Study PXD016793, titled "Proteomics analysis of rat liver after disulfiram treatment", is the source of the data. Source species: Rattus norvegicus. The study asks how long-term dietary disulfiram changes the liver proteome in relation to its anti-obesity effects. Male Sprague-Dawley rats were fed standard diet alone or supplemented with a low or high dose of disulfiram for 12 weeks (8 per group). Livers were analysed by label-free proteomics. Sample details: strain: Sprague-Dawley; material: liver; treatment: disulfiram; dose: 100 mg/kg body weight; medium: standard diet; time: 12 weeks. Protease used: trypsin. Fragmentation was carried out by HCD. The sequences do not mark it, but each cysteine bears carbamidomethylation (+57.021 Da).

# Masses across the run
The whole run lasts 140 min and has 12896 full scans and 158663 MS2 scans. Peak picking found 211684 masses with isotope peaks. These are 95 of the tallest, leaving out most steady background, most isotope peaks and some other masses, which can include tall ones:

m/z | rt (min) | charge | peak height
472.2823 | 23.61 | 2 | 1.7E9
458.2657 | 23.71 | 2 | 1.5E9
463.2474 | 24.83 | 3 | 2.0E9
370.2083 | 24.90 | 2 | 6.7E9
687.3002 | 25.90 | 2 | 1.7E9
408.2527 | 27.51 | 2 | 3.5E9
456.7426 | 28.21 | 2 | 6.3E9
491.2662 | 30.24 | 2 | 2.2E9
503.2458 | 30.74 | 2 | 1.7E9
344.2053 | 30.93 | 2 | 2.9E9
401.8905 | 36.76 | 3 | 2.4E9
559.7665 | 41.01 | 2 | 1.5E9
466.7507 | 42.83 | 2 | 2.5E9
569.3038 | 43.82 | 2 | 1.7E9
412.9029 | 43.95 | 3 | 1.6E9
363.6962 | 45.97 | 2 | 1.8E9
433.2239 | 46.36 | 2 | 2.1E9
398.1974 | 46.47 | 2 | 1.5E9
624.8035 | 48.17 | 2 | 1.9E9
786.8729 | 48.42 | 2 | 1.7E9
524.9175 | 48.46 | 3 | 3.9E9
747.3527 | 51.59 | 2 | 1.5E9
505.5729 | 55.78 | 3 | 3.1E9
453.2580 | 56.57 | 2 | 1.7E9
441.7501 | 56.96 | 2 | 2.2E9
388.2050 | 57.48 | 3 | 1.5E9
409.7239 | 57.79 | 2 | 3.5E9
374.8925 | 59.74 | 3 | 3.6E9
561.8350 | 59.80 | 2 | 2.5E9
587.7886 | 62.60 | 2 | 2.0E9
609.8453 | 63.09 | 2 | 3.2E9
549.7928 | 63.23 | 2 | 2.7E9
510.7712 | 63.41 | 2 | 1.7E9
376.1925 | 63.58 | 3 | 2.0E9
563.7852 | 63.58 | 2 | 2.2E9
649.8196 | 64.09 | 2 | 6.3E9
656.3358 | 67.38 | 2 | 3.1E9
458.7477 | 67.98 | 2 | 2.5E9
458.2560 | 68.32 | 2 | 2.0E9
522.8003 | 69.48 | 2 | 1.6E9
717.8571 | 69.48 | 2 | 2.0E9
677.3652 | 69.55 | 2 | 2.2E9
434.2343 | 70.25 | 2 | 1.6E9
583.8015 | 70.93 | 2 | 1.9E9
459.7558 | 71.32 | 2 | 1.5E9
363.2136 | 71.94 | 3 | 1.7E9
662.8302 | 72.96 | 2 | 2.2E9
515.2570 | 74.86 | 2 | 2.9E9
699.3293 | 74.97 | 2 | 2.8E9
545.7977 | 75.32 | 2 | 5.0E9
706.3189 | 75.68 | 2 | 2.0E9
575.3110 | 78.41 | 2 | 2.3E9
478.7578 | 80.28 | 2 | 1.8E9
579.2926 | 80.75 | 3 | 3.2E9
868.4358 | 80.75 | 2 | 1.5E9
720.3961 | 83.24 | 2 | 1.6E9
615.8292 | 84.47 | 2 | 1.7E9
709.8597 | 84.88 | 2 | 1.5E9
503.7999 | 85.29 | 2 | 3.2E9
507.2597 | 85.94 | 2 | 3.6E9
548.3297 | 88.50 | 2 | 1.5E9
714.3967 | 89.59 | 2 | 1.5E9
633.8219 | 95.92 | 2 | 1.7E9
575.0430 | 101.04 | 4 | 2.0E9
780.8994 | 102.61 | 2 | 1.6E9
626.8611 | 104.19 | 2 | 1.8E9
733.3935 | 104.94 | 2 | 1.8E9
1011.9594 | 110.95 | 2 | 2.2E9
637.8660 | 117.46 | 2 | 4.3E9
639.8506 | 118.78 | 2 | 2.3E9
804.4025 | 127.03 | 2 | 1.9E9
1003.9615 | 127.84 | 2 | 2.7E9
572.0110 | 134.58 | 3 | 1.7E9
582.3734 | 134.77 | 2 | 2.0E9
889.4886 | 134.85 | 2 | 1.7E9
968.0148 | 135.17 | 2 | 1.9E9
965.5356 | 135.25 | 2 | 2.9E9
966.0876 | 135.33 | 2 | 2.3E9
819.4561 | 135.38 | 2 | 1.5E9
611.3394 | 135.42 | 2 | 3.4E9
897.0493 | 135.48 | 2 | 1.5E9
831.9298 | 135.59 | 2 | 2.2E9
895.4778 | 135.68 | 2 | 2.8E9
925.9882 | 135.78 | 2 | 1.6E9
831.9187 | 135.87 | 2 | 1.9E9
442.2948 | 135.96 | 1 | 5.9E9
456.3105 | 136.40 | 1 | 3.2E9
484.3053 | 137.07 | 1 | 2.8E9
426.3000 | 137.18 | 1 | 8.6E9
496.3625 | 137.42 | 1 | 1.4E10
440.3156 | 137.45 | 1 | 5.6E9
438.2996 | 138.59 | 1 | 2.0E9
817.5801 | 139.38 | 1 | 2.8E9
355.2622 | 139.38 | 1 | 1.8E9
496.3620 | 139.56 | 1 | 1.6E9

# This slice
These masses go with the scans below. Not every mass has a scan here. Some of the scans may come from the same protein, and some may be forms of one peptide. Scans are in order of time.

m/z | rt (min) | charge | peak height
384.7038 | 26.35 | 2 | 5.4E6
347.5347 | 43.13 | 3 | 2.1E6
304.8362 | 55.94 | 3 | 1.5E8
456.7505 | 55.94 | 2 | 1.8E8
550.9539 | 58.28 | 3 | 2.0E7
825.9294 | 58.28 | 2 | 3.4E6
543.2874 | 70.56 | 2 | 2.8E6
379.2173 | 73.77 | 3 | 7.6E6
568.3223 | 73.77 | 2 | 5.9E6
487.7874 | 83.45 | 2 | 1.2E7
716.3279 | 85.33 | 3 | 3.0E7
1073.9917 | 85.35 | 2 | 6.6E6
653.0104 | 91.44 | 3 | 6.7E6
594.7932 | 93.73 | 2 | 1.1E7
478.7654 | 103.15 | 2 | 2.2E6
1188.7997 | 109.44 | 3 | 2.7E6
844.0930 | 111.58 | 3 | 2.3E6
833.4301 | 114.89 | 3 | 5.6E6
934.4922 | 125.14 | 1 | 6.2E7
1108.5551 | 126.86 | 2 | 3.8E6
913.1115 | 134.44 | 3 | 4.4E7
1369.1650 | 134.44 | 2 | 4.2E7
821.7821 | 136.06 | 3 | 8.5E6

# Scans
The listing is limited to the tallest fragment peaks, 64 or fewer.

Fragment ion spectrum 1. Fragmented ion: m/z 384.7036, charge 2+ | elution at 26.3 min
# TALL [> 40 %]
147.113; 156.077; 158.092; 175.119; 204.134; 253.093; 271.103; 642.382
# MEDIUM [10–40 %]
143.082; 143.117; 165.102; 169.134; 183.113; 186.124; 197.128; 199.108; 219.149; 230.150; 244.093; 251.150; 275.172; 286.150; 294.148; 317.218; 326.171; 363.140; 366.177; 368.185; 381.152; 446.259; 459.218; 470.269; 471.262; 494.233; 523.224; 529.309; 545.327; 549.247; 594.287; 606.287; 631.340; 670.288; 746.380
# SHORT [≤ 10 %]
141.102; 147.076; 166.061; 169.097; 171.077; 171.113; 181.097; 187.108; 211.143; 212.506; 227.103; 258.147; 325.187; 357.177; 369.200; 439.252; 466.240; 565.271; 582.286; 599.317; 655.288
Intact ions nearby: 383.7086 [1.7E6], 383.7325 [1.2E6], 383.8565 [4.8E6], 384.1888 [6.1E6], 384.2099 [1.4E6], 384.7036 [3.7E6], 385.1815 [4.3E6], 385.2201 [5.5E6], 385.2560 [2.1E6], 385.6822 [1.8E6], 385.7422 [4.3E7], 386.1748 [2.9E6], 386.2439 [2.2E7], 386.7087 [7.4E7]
Best candidate: HDQLAGK (secure)
From: Phosphatidylethanolamine-binding protein 1 (Pebp1, P31044)
Peak identities:
y1: 147.113
y2: 204.134
y3: 275.172
y6: 631.340
b2: 253.093
b3: 381.152
b4: 494.233
b5: 565.271
y2-H2O: 186.124
y2-NH3: 187.108
y3-NH3: 258.147
b3-H2O: 363.140
a4: 466.240
DQL internal: 357.177

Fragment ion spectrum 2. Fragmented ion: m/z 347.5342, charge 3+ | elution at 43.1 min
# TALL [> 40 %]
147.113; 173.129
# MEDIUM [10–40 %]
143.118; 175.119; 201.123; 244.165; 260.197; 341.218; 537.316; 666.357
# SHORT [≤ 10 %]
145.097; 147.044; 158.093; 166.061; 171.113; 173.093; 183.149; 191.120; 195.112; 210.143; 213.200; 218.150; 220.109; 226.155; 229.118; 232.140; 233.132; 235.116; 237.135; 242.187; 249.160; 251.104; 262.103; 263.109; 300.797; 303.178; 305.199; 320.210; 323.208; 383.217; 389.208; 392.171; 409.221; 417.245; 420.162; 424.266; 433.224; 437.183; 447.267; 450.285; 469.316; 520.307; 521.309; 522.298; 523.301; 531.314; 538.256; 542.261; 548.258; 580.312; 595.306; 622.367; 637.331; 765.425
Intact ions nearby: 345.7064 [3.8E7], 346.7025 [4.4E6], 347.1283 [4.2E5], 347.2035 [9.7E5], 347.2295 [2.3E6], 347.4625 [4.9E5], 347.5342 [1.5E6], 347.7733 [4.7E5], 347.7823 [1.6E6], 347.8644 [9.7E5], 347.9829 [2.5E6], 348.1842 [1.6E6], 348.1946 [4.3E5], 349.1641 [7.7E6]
Best candidate: FKVESFRK (secure)
From: Phosphatidylethanolamine-binding protein 1 (Pebp1, P31044)
Peak identities:
y1: 147.113
y3: 450.285
y4: 537.316
y5: 666.357
y6: 765.425
y6(2+): 383.217
y7(2+): 447.267

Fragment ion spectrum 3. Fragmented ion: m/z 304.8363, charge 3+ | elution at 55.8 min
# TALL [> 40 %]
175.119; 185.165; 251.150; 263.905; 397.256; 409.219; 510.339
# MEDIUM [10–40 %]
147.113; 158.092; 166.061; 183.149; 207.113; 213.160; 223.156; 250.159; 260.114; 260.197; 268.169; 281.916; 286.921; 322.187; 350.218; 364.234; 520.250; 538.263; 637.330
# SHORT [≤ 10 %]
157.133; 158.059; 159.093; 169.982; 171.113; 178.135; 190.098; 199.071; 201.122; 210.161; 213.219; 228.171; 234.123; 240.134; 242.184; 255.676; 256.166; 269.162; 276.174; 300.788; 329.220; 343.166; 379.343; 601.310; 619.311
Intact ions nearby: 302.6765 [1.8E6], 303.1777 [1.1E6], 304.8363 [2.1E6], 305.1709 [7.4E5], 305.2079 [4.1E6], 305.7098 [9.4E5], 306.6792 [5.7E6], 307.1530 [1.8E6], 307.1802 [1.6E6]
Compared with scan 2, this peptide measures about 128.09 Da lighter. Shifted by that mass: that scan's y3 to 322.187 (y2 here), y4 to 409.219 (y3 here), y5 to 538.263 (y4 here), y6 to 637.330 (y5 here).
Best candidate: FKVESFR (secure)
From: Phosphatidylethanolamine-binding protein 1 (Pebp1, P31044)
Peak identities:
y1: 175.119
y2: 322.187
y3: 409.219
y4: 538.263
y5: 637.330
b2: 276.174
y1-NH3: 158.092
y4-H2O: 520.250

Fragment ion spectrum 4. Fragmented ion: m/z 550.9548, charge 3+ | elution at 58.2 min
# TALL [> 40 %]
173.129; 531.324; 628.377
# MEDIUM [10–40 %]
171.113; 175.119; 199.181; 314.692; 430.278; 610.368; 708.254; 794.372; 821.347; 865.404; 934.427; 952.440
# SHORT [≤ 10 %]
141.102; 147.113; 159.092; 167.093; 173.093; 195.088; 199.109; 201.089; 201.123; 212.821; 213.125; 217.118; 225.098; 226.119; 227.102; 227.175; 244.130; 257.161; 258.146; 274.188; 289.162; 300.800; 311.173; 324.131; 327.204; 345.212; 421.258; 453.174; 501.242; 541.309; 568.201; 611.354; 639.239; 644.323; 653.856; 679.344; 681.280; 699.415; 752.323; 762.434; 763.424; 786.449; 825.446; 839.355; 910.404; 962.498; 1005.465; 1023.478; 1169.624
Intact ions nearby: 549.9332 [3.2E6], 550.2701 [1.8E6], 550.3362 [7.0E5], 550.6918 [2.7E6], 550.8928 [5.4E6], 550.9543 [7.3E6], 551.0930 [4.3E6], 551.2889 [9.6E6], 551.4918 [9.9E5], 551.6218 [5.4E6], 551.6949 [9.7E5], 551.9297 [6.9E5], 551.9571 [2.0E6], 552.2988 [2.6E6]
Best candidate: IIGHEEDASAPTGVVR (secure)
From: Immunity-related GTPase family M protein (Irgm, Q6AYC2)
Peak identities:
y1: 175.119
y2: 274.188
y4: 430.278
y5: 531.324
y6: 628.377
y6(2+): 314.692
y7: 699.415
y8: 786.449
b2: 227.175
b4: 421.258
b6: 679.344
b7: 794.372
b8: 865.404
b9: 952.440
b10: 1023.478
y2-NH3: 257.161
y6-H2O: 610.368
y6-NH3: 611.354
b9-H2O: 934.427
b10-H2O: 1005.465
a2: 199.181
GH-CO internal: 167.093
IG internal: 171.113
GH internal: 195.088
PT internal: 199.109
TGV internal: 258.146
GHE internal: 324.131
GHEE internal: 453.174

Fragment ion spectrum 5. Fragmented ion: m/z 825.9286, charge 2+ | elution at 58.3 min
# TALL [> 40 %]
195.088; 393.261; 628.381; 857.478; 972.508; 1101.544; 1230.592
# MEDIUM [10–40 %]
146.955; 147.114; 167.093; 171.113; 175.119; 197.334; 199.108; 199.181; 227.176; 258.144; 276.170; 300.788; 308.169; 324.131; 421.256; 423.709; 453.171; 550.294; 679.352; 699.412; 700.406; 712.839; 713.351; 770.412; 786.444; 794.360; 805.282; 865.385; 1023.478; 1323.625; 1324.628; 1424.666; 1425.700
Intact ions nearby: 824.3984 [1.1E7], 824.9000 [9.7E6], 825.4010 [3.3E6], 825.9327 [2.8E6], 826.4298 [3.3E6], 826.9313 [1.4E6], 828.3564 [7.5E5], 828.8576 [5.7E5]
Same neutral mass as scan 4, in a different charge state and at about the same time. The peaks in common include scan 4's b4, b6, b7, b10, y1, y6, y7 and y8.
Best candidate: IIGHEEDASAPTGVVR (secure)
From: Immunity-related GTPase family M protein (Irgm, Q6AYC2)
Peak identities:
y1: 175.119
y6: 628.381
y7: 699.412
y8: 786.444
y9: 857.478
y10: 972.508
y11: 1101.544
y12: 1230.592
y14: 1424.666
y14(2+): 712.839
b2: 227.176
b4: 421.256
b5: 550.294
b6: 679.352
b7: 794.360
b10: 1023.478
a2: 199.181
a4: 393.261
GH-CO internal: 167.093
IG internal: 171.113
GH internal: 195.088
PT internal: 199.108
TGV internal: 258.144
IGH internal: 308.169
GHE internal: 324.131
GHEE internal: 453.171

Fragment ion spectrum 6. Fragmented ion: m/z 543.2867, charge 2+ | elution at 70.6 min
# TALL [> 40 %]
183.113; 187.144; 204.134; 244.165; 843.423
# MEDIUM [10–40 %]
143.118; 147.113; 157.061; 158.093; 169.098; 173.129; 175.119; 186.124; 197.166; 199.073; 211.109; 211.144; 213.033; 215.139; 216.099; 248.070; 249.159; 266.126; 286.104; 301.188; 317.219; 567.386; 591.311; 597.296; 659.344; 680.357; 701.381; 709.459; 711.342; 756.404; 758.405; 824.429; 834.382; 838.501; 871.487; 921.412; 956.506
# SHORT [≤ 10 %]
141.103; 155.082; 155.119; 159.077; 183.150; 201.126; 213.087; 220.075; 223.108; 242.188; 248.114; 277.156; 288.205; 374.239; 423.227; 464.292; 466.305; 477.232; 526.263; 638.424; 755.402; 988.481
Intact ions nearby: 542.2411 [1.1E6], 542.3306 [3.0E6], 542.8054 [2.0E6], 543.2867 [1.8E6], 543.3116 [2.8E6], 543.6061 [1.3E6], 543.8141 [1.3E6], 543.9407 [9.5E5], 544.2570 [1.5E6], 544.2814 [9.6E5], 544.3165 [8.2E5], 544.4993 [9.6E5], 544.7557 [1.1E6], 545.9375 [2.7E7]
Best candidate: SCEAAPLLPK (secure)
From: Immunity-related GTPase family M protein (Irgm, Q6AYC2)
Peak identities:
y1: 147.113
y2: 244.165
y5: 567.386
y6: 638.424
y7: 709.459
y8: 838.501
b2: 248.070
a2: 220.075

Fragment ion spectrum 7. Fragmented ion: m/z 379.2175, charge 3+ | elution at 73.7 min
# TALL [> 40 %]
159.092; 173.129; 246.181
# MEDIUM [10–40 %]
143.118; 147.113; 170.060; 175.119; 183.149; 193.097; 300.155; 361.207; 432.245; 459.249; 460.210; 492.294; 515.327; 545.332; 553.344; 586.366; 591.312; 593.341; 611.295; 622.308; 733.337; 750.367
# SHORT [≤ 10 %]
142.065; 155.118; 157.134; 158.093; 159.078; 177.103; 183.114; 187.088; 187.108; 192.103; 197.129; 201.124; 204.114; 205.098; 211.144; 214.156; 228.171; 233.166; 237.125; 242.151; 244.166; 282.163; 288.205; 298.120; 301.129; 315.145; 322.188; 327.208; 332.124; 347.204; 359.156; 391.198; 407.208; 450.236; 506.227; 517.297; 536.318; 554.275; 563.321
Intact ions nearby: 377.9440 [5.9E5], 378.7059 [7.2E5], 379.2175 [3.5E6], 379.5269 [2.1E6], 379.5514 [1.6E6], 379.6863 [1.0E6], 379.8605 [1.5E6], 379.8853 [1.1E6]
Best candidate: LKDSFLADVK (secure)
From: Corticosteroid-binding globulin (Serpina6, P31211)
Peak identities:
y1: 147.113
y2: 246.181
y3: 361.207
y4: 432.245
y5: 545.332
b5: 591.312
y2-H2O: 228.171
a5: 563.321

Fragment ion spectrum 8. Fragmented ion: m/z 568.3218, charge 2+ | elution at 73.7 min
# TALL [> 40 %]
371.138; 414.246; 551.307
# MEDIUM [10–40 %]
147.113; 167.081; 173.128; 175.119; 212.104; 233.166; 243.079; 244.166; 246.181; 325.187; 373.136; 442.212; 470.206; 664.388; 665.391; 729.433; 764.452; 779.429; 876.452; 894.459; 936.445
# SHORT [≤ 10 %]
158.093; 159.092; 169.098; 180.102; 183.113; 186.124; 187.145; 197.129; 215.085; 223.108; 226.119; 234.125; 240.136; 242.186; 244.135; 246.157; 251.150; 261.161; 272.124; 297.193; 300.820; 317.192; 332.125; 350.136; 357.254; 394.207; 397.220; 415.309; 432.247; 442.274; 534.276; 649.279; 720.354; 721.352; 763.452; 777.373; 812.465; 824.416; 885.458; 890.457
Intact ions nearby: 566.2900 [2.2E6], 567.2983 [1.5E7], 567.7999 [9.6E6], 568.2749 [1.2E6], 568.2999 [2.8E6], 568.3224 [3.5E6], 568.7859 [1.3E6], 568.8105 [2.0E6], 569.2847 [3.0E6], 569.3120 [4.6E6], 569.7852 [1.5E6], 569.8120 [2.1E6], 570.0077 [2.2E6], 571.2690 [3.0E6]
Same neutral mass as scan 7, at another charge and at about the same time. Recurring here: that scan's y1, y2 and y4.
Best candidate: LKDSFLADVK (probable)
From: Corticosteroid-binding globulin (Serpina6, P31211)
Peak identities:
y1: 147.113
y2: 246.181
y4: 432.247
y7: 779.429
y8: 894.459
b2: 242.186
b8: 890.457
y8-H2O: 876.452

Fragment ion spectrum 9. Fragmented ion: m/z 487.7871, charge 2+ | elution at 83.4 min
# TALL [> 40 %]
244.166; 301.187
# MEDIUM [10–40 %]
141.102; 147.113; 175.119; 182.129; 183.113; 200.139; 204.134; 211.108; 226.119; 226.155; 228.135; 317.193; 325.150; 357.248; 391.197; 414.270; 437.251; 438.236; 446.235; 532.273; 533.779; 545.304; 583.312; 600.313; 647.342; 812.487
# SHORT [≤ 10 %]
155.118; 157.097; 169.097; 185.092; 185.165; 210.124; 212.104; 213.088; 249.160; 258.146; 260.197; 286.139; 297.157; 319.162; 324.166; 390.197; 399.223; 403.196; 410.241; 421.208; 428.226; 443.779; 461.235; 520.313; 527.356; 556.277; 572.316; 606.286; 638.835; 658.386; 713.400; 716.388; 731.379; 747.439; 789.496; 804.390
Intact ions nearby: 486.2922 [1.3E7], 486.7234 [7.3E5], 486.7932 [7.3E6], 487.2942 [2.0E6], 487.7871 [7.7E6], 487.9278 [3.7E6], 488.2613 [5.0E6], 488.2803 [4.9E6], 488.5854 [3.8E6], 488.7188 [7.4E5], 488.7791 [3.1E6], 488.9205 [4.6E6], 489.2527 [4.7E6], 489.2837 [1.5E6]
Best candidate: QVNLYIPK (secure)
From: Corticosteroid-binding globulin (Serpina6, P31211)
Peak identities:
y1: 147.113
y2: 244.166
y3: 357.248
y4: 520.313
y6: 747.439
b2: 228.135
y2-H2O: 226.155
b2-H2O: 210.124
b2-NH3: 211.108
b3-H2O: 324.166
b3-NH3: 325.150
b4-H2O: 437.251
b4-NH3: 438.236
b5-H2O: 600.313
b6-H2O: 713.400
a2: 200.139
NLY internal: 391.197

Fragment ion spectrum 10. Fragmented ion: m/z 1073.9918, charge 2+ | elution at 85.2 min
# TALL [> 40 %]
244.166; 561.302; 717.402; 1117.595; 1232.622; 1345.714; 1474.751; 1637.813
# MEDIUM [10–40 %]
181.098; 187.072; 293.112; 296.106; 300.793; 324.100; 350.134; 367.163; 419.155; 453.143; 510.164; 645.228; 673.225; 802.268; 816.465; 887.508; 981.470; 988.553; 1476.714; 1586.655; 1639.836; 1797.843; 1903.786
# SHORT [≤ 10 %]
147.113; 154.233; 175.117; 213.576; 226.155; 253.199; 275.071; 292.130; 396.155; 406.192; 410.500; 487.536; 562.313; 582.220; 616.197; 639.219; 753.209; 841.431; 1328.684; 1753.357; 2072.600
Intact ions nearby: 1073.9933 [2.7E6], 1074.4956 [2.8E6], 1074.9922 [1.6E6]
Best candidate: GEYCYELDETAVRPGYPK (secure)
From: Aa1018 (Vtn, Q7TQ11)
Peak identities:
y1: 147.113
y2: 244.166
y5: 561.302
y6: 717.402
y7: 816.465
y8: 887.508
y9: 988.553
y10: 1117.595
y11: 1232.622
y12: 1345.714
y13: 1474.751
y14: 1637.813
y15: 1797.843
b2: 187.072
b3: 350.134
b4: 510.164
b5: 673.225
b6: 802.268
y2-H2O: 226.155
y12-NH3: 1328.684
a5: 645.228
EY internal: 293.112
YC-CO internal: 296.106
YC internal: 324.100
EYC internal: 453.143

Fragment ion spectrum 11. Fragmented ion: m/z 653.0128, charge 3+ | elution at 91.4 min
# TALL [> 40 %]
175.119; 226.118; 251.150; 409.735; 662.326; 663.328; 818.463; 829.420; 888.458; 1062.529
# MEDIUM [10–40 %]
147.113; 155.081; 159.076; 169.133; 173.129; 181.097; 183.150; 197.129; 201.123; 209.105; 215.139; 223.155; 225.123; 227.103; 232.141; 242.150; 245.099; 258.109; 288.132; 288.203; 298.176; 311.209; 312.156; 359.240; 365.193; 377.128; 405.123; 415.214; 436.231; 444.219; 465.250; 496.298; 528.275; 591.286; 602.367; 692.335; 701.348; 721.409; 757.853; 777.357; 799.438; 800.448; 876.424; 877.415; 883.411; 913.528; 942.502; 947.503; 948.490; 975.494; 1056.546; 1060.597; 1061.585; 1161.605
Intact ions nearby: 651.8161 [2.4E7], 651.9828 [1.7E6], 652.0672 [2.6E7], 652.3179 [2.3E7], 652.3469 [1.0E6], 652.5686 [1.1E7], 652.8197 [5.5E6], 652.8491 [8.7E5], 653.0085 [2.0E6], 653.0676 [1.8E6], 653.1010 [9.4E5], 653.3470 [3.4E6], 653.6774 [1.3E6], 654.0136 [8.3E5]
Best candidate: AGPLSLQEVDEPPQHALR (secure)
From: Phosphatidylethanolamine-binding protein 1 (Pebp1, P31044)
Peak identities:
y1: 175.119
y2: 288.203
y3: 359.240
y4: 496.298
y6: 721.409
y7: 818.463
y7(2+): 409.735
y8: 947.503
y9: 1062.529
y10: 1161.605
b3: 226.118
y8-H2O(2+): 465.250
PLS internal: 298.176

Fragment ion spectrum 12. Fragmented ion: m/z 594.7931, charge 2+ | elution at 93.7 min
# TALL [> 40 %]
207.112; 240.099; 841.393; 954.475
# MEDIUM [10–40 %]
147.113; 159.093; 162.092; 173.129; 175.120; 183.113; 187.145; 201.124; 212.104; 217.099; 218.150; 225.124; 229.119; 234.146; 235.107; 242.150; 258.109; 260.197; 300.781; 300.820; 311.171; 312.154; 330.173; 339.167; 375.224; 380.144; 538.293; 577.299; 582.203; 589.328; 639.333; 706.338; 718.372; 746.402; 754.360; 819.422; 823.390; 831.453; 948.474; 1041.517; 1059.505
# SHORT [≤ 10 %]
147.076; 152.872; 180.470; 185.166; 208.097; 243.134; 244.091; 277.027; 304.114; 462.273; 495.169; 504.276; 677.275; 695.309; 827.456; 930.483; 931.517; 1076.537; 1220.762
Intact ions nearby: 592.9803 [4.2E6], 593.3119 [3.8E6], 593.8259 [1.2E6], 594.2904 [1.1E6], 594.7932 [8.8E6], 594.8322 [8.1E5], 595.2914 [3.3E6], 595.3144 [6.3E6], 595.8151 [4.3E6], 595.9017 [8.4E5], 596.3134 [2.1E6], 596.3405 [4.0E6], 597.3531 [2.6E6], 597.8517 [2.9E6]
Best candidate: FSISDTYDLK (secure)
From: Corticosteroid-binding globulin (Serpina6, P31211)
Peak identities:
y1: 147.113
y2: 260.197
y3: 375.224
y5: 639.333
y6: 754.360
y7: 841.393
y8: 954.475
y9: 1041.517
b2: 235.107
y7-H2O: 823.390
b2-H2O: 217.099
a2: 207.112
SDT internal: 304.114
DTY internal: 380.144
DTYD internal: 495.169

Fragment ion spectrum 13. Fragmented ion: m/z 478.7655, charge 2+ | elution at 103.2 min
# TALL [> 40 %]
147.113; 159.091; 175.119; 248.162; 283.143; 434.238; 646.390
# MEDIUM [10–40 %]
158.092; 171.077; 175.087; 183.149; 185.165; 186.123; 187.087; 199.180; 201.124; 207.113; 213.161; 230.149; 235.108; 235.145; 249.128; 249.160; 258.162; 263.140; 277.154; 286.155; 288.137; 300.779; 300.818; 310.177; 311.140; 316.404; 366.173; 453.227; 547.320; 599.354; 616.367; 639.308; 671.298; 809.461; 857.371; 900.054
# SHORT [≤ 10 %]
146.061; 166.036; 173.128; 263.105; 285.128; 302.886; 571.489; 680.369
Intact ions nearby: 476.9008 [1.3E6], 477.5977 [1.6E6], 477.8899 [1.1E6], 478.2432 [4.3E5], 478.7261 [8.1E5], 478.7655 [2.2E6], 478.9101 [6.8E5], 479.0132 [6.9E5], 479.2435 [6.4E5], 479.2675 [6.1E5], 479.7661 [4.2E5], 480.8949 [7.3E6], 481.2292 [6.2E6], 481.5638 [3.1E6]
Best candidate: FYVIWTK (secure)
From: Immunity-related GTPase family M protein (Irgm, Q6AYC2)
Peak identities:
y1: 147.113
y2: 248.162
y3: 434.238
y4: 547.320
y5: 646.390
y6: 809.461
b2: 311.140
y2-H2O: 230.149
a2: 283.143
VI-CO internal: 185.165
VI internal: 213.161
YV-CO internal: 235.145
YV internal: 263.140
WT internal: 288.137
W immonium: 159.091

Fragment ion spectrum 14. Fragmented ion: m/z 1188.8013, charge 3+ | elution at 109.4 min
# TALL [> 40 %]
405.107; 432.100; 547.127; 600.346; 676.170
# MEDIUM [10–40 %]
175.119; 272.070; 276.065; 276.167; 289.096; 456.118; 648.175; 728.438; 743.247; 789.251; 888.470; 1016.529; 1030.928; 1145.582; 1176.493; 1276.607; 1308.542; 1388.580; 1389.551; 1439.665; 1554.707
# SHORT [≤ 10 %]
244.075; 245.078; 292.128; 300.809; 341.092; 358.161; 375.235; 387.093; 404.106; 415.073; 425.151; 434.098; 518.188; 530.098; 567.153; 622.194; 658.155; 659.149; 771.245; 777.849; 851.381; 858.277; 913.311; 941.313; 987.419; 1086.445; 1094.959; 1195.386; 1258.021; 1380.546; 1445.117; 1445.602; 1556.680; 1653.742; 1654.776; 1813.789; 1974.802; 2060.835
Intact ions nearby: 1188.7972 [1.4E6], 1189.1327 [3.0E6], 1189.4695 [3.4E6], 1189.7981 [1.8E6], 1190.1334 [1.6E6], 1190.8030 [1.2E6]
Best candidate: CQ[Ammonia-loss]CDELCTYYQSCCVDYMEQCKPQVTR (favoured)
From: Aa1018 (Vtn, Q7TQ11), if the peptide is right
Peak identities:
y1: 175.119
y2: 276.167
y3: 375.235
y5: 600.346
y6: 728.438
y7: 888.470
y8: 1016.529
y9: 1145.582
y10: 1276.607
y11: 1439.665
y12: 1554.707
y12(2+): 777.849
y13: 1653.742
y14: 1813.789
y15(2+): 987.419
y16: 2060.835
y16(2+): 1030.928
y17(2+): 1094.959
y18(2+): 1176.493
y19(2+): 1258.021
y20(2+): 1308.542
y21(2+): 1388.580
y22(2+): 1445.117
b2: 272.070
b3: 432.100
b4: 547.127
b5: 676.170
b6: 789.251
y17-NH3(2+): 1086.445
b3-NH3: 415.073
b4-NH3: 530.098
b5-H2O: 658.155
b5-NH3: 659.149
b6-H2O: 771.245
b9-H2O: 1195.386
a2: 244.075
a3: 404.106
a5: 648.175
DE internal: 245.078
CD internal: 276.065
QC internal: 289.096
YQ internal: 292.128
DEL internal: 358.161
Q[Ammonia-loss]CD internal: 387.093
CDE internal: 405.107
CTY internal: 425.151
CDEL internal: 518.188

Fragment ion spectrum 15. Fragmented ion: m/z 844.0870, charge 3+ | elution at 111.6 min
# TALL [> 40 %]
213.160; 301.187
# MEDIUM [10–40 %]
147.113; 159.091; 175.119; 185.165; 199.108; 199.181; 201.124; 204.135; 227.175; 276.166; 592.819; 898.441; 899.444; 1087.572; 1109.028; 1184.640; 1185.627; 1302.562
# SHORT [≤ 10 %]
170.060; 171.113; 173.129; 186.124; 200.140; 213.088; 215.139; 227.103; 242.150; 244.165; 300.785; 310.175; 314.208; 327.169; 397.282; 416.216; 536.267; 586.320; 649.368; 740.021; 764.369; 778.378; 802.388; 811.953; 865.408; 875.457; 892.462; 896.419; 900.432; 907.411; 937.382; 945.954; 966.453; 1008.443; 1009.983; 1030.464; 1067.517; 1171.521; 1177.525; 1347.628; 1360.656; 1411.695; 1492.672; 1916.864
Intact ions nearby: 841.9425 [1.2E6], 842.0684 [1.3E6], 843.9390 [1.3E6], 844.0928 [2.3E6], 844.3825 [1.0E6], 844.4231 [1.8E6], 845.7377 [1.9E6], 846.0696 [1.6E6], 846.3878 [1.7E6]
Best candidate: VLTPTQVMNRPSSISW[Dioxidation]DGLDPGK (outside chance) or VLTPTQVM[Dioxidation]NRPSSISWDGLDPGK (outside chance)
From: Phosphatidylethanolamine-binding protein 1 (Pebp1, P31044), if the peptide is right
Peak identities under the best match:
y1: 147.113
y2: 204.135
y3: 301.187
y4: 416.216
y6: 586.320
y16(2+): 896.419
y17(2+): 945.954
y18(2+): 1009.983
y20(2+): 1109.028
b2: 213.160
b3: 314.208
y2-H2O: 186.124
a2: 185.165
PTQ internal: 327.169
W immonium: 159.091

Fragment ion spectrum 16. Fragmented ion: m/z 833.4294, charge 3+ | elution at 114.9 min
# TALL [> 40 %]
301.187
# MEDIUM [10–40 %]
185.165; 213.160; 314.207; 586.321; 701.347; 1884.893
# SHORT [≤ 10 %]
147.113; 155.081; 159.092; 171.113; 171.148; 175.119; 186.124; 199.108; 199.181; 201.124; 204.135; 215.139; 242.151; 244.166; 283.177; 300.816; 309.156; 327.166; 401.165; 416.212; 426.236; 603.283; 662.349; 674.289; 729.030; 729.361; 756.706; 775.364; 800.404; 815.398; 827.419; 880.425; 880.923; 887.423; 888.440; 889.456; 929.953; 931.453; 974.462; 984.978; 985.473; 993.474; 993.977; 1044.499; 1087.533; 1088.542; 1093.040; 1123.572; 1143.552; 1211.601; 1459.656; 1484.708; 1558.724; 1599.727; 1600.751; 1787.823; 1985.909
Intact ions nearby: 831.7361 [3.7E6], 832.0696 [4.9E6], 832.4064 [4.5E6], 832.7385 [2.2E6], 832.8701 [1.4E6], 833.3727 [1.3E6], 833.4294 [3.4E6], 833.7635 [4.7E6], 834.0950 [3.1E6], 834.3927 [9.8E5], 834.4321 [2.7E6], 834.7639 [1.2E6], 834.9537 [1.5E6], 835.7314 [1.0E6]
Best candidate: VLTPTQVMNRPSSISWDGLDPGK (secure)
From: Phosphatidylethanolamine-binding protein 1 (Pebp1, P31044)
Peak identities:
y1: 147.113
y2: 204.135
y3: 301.187
y4: 416.212
y6: 586.321
y7: 701.347
y8: 887.423
y9: 974.462
y10: 1087.533
y16(2+): 880.425
y17(2+): 929.953
y18(2+): 993.977
y19(2+): 1044.499
y20(2+): 1093.040
y20(3+): 729.030
y21(2+): 1143.552
y22(3+): 800.404
b2: 213.160
b3: 314.207
y2-H2O: 186.124
y3-H2O: 283.177
y18-H2O(2+): 984.978
y18-NH3(2+): 985.473
a2: 185.165
precursor-H2O(3+): 827.419
PG internal: 155.081
GL internal: 171.113
TP internal: 199.108
SI internal: 201.124
LT internal: 215.139
PTQ-H2O internal: 309.156
PTQ internal: 327.166
DGLD internal: 401.165
PTQV internal: 426.236
W immonium: 159.092
y20(3+) 13C: 729.361
y16(2+) 13C: 880.923
y10 13C: 1088.542

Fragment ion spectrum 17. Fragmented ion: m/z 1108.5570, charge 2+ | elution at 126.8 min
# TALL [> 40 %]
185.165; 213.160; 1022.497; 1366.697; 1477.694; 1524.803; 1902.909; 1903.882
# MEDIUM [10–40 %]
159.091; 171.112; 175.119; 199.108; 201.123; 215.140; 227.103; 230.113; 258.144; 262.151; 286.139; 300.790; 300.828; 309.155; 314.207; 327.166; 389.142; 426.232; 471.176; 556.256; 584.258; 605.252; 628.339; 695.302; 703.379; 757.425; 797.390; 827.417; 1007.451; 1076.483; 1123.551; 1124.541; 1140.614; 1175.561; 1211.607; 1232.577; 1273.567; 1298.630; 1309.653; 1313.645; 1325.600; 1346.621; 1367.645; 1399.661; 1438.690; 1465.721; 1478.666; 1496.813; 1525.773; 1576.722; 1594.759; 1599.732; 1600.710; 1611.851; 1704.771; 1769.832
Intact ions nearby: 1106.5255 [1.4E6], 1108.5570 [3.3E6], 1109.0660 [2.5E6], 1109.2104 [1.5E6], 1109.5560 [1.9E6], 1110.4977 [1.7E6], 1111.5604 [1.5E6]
Compared with scan 16, the neutral mass is about 282.17 Da lighter. The peaks in common include scan 16's b2 and b3. Moved by the same mass: scan 16's y8 to 605.252 (y5 here).
Best candidate: VLTPTQVMNRPSSISWDGLD (secure)
From: Phosphatidylethanolamine-binding protein 1 (Pebp1, P31044)
Peak identities:
y5: 605.252
y10: 1076.483
y11: 1232.577
y12: 1346.621
y13: 1477.694
y14: 1576.722
y15: 1704.771
y17: 1902.909
b2: 213.160
b3: 314.207
b10: 1140.614
b14: 1524.803
b15: 1611.851
y3-H2O: 286.139
a2: 185.165
a14: 1496.813
PTQ-H2O internal: 309.155
PTQ internal: 327.166
SWD internal: 389.142
PTQV internal: 426.232
W immonium: 159.091

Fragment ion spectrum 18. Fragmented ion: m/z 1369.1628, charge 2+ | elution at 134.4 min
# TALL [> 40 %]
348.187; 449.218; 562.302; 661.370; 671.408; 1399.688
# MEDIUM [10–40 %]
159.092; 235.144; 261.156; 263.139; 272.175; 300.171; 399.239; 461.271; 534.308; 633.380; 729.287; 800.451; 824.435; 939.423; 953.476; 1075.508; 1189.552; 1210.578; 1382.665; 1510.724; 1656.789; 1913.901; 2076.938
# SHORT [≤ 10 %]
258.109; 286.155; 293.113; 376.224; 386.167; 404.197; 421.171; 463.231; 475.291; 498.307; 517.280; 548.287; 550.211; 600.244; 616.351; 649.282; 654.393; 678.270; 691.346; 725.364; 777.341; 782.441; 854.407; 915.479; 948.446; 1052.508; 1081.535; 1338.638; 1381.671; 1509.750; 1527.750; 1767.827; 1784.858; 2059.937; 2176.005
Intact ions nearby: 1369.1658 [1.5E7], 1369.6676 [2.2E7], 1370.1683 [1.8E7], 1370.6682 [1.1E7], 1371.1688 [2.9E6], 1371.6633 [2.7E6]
Best candidate: YVWLVYEQEQPLNCDEPILSNK (secure)
From: Phosphatidylethanolamine-binding protein 1 (Pebp1, P31044)
Peak identities:
y2: 261.156
y3: 348.187
y4: 461.271
y6: 671.408
y7: 800.451
y8: 915.479
y9: 1075.508
y10: 1189.552
y12: 1399.688
y13: 1527.750
y14: 1656.789
y15: 1784.858
y16: 1913.901
y17: 2076.938
y18: 2176.005
b2: 263.139
b3: 449.218
b4: 562.302
b5: 661.370
b6: 824.435
b7: 953.476
b8: 1081.535
b9: 1210.578
b10: 1338.638
y7-H2O: 782.441
y12-H2O: 1381.671
y12-NH3: 1382.665
y12-H2O(2+): 691.346
y13-H2O: 1509.750
y13-NH3: 1510.724
y15-NH3: 1767.827
y16-H2O(2+): 948.446
y17-NH3: 2059.937
a2: 235.144
a4: 534.308
a5: 633.380
EQ internal: 258.109
WL-CO internal: 272.175
VW internal: 286.155
YE internal: 293.113
WL internal: 300.171
LVY internal: 376.224
QEQ internal: 386.167
VWL internal: 399.239
YEQ internal: 421.171
VWLV internal: 498.307
YEQE internal: 550.211
PLNCD internal: 600.244
PLNCDE internal: 729.287
W immonium: 159.092

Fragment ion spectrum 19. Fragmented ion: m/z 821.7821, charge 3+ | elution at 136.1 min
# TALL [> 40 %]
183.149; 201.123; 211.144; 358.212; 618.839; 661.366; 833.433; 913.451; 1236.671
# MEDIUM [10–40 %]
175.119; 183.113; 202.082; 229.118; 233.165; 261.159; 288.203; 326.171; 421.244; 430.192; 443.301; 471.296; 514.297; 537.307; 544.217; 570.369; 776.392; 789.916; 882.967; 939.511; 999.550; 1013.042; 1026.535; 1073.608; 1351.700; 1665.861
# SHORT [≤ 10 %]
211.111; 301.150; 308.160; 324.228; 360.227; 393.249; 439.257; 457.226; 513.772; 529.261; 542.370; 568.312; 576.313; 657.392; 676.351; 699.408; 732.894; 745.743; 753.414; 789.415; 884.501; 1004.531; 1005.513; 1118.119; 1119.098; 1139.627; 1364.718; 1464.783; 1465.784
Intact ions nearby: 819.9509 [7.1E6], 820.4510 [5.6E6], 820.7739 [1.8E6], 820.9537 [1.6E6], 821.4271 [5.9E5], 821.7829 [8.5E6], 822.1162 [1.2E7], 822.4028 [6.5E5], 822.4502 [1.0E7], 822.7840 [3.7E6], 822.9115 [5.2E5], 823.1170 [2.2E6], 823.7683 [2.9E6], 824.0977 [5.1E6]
Best candidate: EVPIFLVSNLDPLLHDFPELR (secure)
From: Immunity-related GTPase family M protein (Irgm, Q6AYC2)
Peak identities:
y1: 175.119
y2: 288.203
y4: 514.297
y5: 661.366
y6: 776.392
y7: 913.451
y7(2+): 457.226
y8: 1026.535
y8(2+): 513.772
y9: 1139.627
y10: 1236.671
y10(2+): 618.839
y11: 1351.700
y11(2+): 676.351
y12: 1464.783
y12(2+): 732.894
y13(2+): 789.916
y14: 1665.861
y14(2+): 833.433
y15(2+): 882.967
y16(2+): 939.511
y17(2+): 1013.042
y19(2+): 1118.119
y19(3+): 745.743
b2: 229.118
b3: 326.171
b4: 439.257
b6: 699.408
b9: 999.550
y17-NH3(2+): 1004.531
b3-H2O: 308.160
b4-H2O: 421.244
b5-H2O: 568.312
a2: 201.123
PI-CO internal: 183.149
SN internal: 202.082
PI internal: 211.144
IF-CO internal: 233.165
IF internal: 261.159
VSN internal: 301.150
PLL internal: 324.228
PIF internal: 358.212
FLV internal: 360.227
SNLD internal: 430.192
PIFL internal: 471.296
PLLHD internal: 576.313
PIFLVS internal: 657.392
y12 13C: 1465.784

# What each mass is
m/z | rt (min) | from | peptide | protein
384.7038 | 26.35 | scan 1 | HDQLAGK | Pebp1
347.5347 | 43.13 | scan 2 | FKVESFRK | Pebp1
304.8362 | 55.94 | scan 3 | FKVESFR | Pebp1
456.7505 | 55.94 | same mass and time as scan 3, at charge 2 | FKVESFR | Pebp1
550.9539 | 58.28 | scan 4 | IIGHEEDASAPTGVVR | Irgm
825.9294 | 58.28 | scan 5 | IIGHEEDASAPTGVVR | Irgm
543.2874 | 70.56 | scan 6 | SCEAAPLLPK | Irgm
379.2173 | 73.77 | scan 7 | LKDSFLADVK | Serpina6
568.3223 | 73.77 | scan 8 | LKDSFLADVK | Serpina6
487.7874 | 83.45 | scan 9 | QVNLYIPK | Serpina6
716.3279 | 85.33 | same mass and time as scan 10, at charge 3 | GEYCYELDETAVRPGYPK | Vtn
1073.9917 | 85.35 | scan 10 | GEYCYELDETAVRPGYPK | Vtn
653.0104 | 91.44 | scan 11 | AGPLSLQEVDEPPQHALR | Pebp1
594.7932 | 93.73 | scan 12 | FSISDTYDLK | Serpina6
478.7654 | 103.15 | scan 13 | FYVIWTK | Irgm
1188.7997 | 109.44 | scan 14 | CQ[Ammonia-loss]CDELCTYYQSCCVDYMEQCKPQVTR (uncertain) | Vtn, if the peptide is right
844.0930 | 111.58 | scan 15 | VLTPTQVMNRPSSISW[Dioxidation]DGLDPGK (only a guess) | Pebp1, if the peptide is right
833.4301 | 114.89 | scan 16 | VLTPTQVMNRPSSISWDGLDPGK | Pebp1
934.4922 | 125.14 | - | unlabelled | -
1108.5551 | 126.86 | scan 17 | VLTPTQVMNRPSSISWDGLD | Pebp1
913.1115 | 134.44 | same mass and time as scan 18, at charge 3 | YVWLVYEQEQPLNCDEPILSNK | Pebp1
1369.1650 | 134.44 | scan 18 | YVWLVYEQEQPLNCDEPILSNK | Pebp1
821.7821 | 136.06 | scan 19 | EVPIFLVSNLDPLLHDFPELR | Irgm

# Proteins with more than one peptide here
- Scans 1, 2, 3, 11, 16, 17 and 18: 7 peptides of Phosphatidylethanolamine-binding protein 1 (Pebp1, P31044). These scans cover residues 9-26, 40-62, 120-141, 149-156 and 181-187 of its 187 residues. Scan 15 may belong here too.
- Scans 4, 5, 6, 13 and 19: 4 peptides of Immunity-related GTPase family M protein (Irgm, Q6AYC2). These scans cover residues 7-16, 100-115, 187-193 and 227-247 of its 411 residues.
- Scans 7, 8, 9 and 12: 3 peptides of Corticosteroid-binding globulin (Serpina6, P31211). These scans cover residues 131-140 and 288-305 of its 396 residues.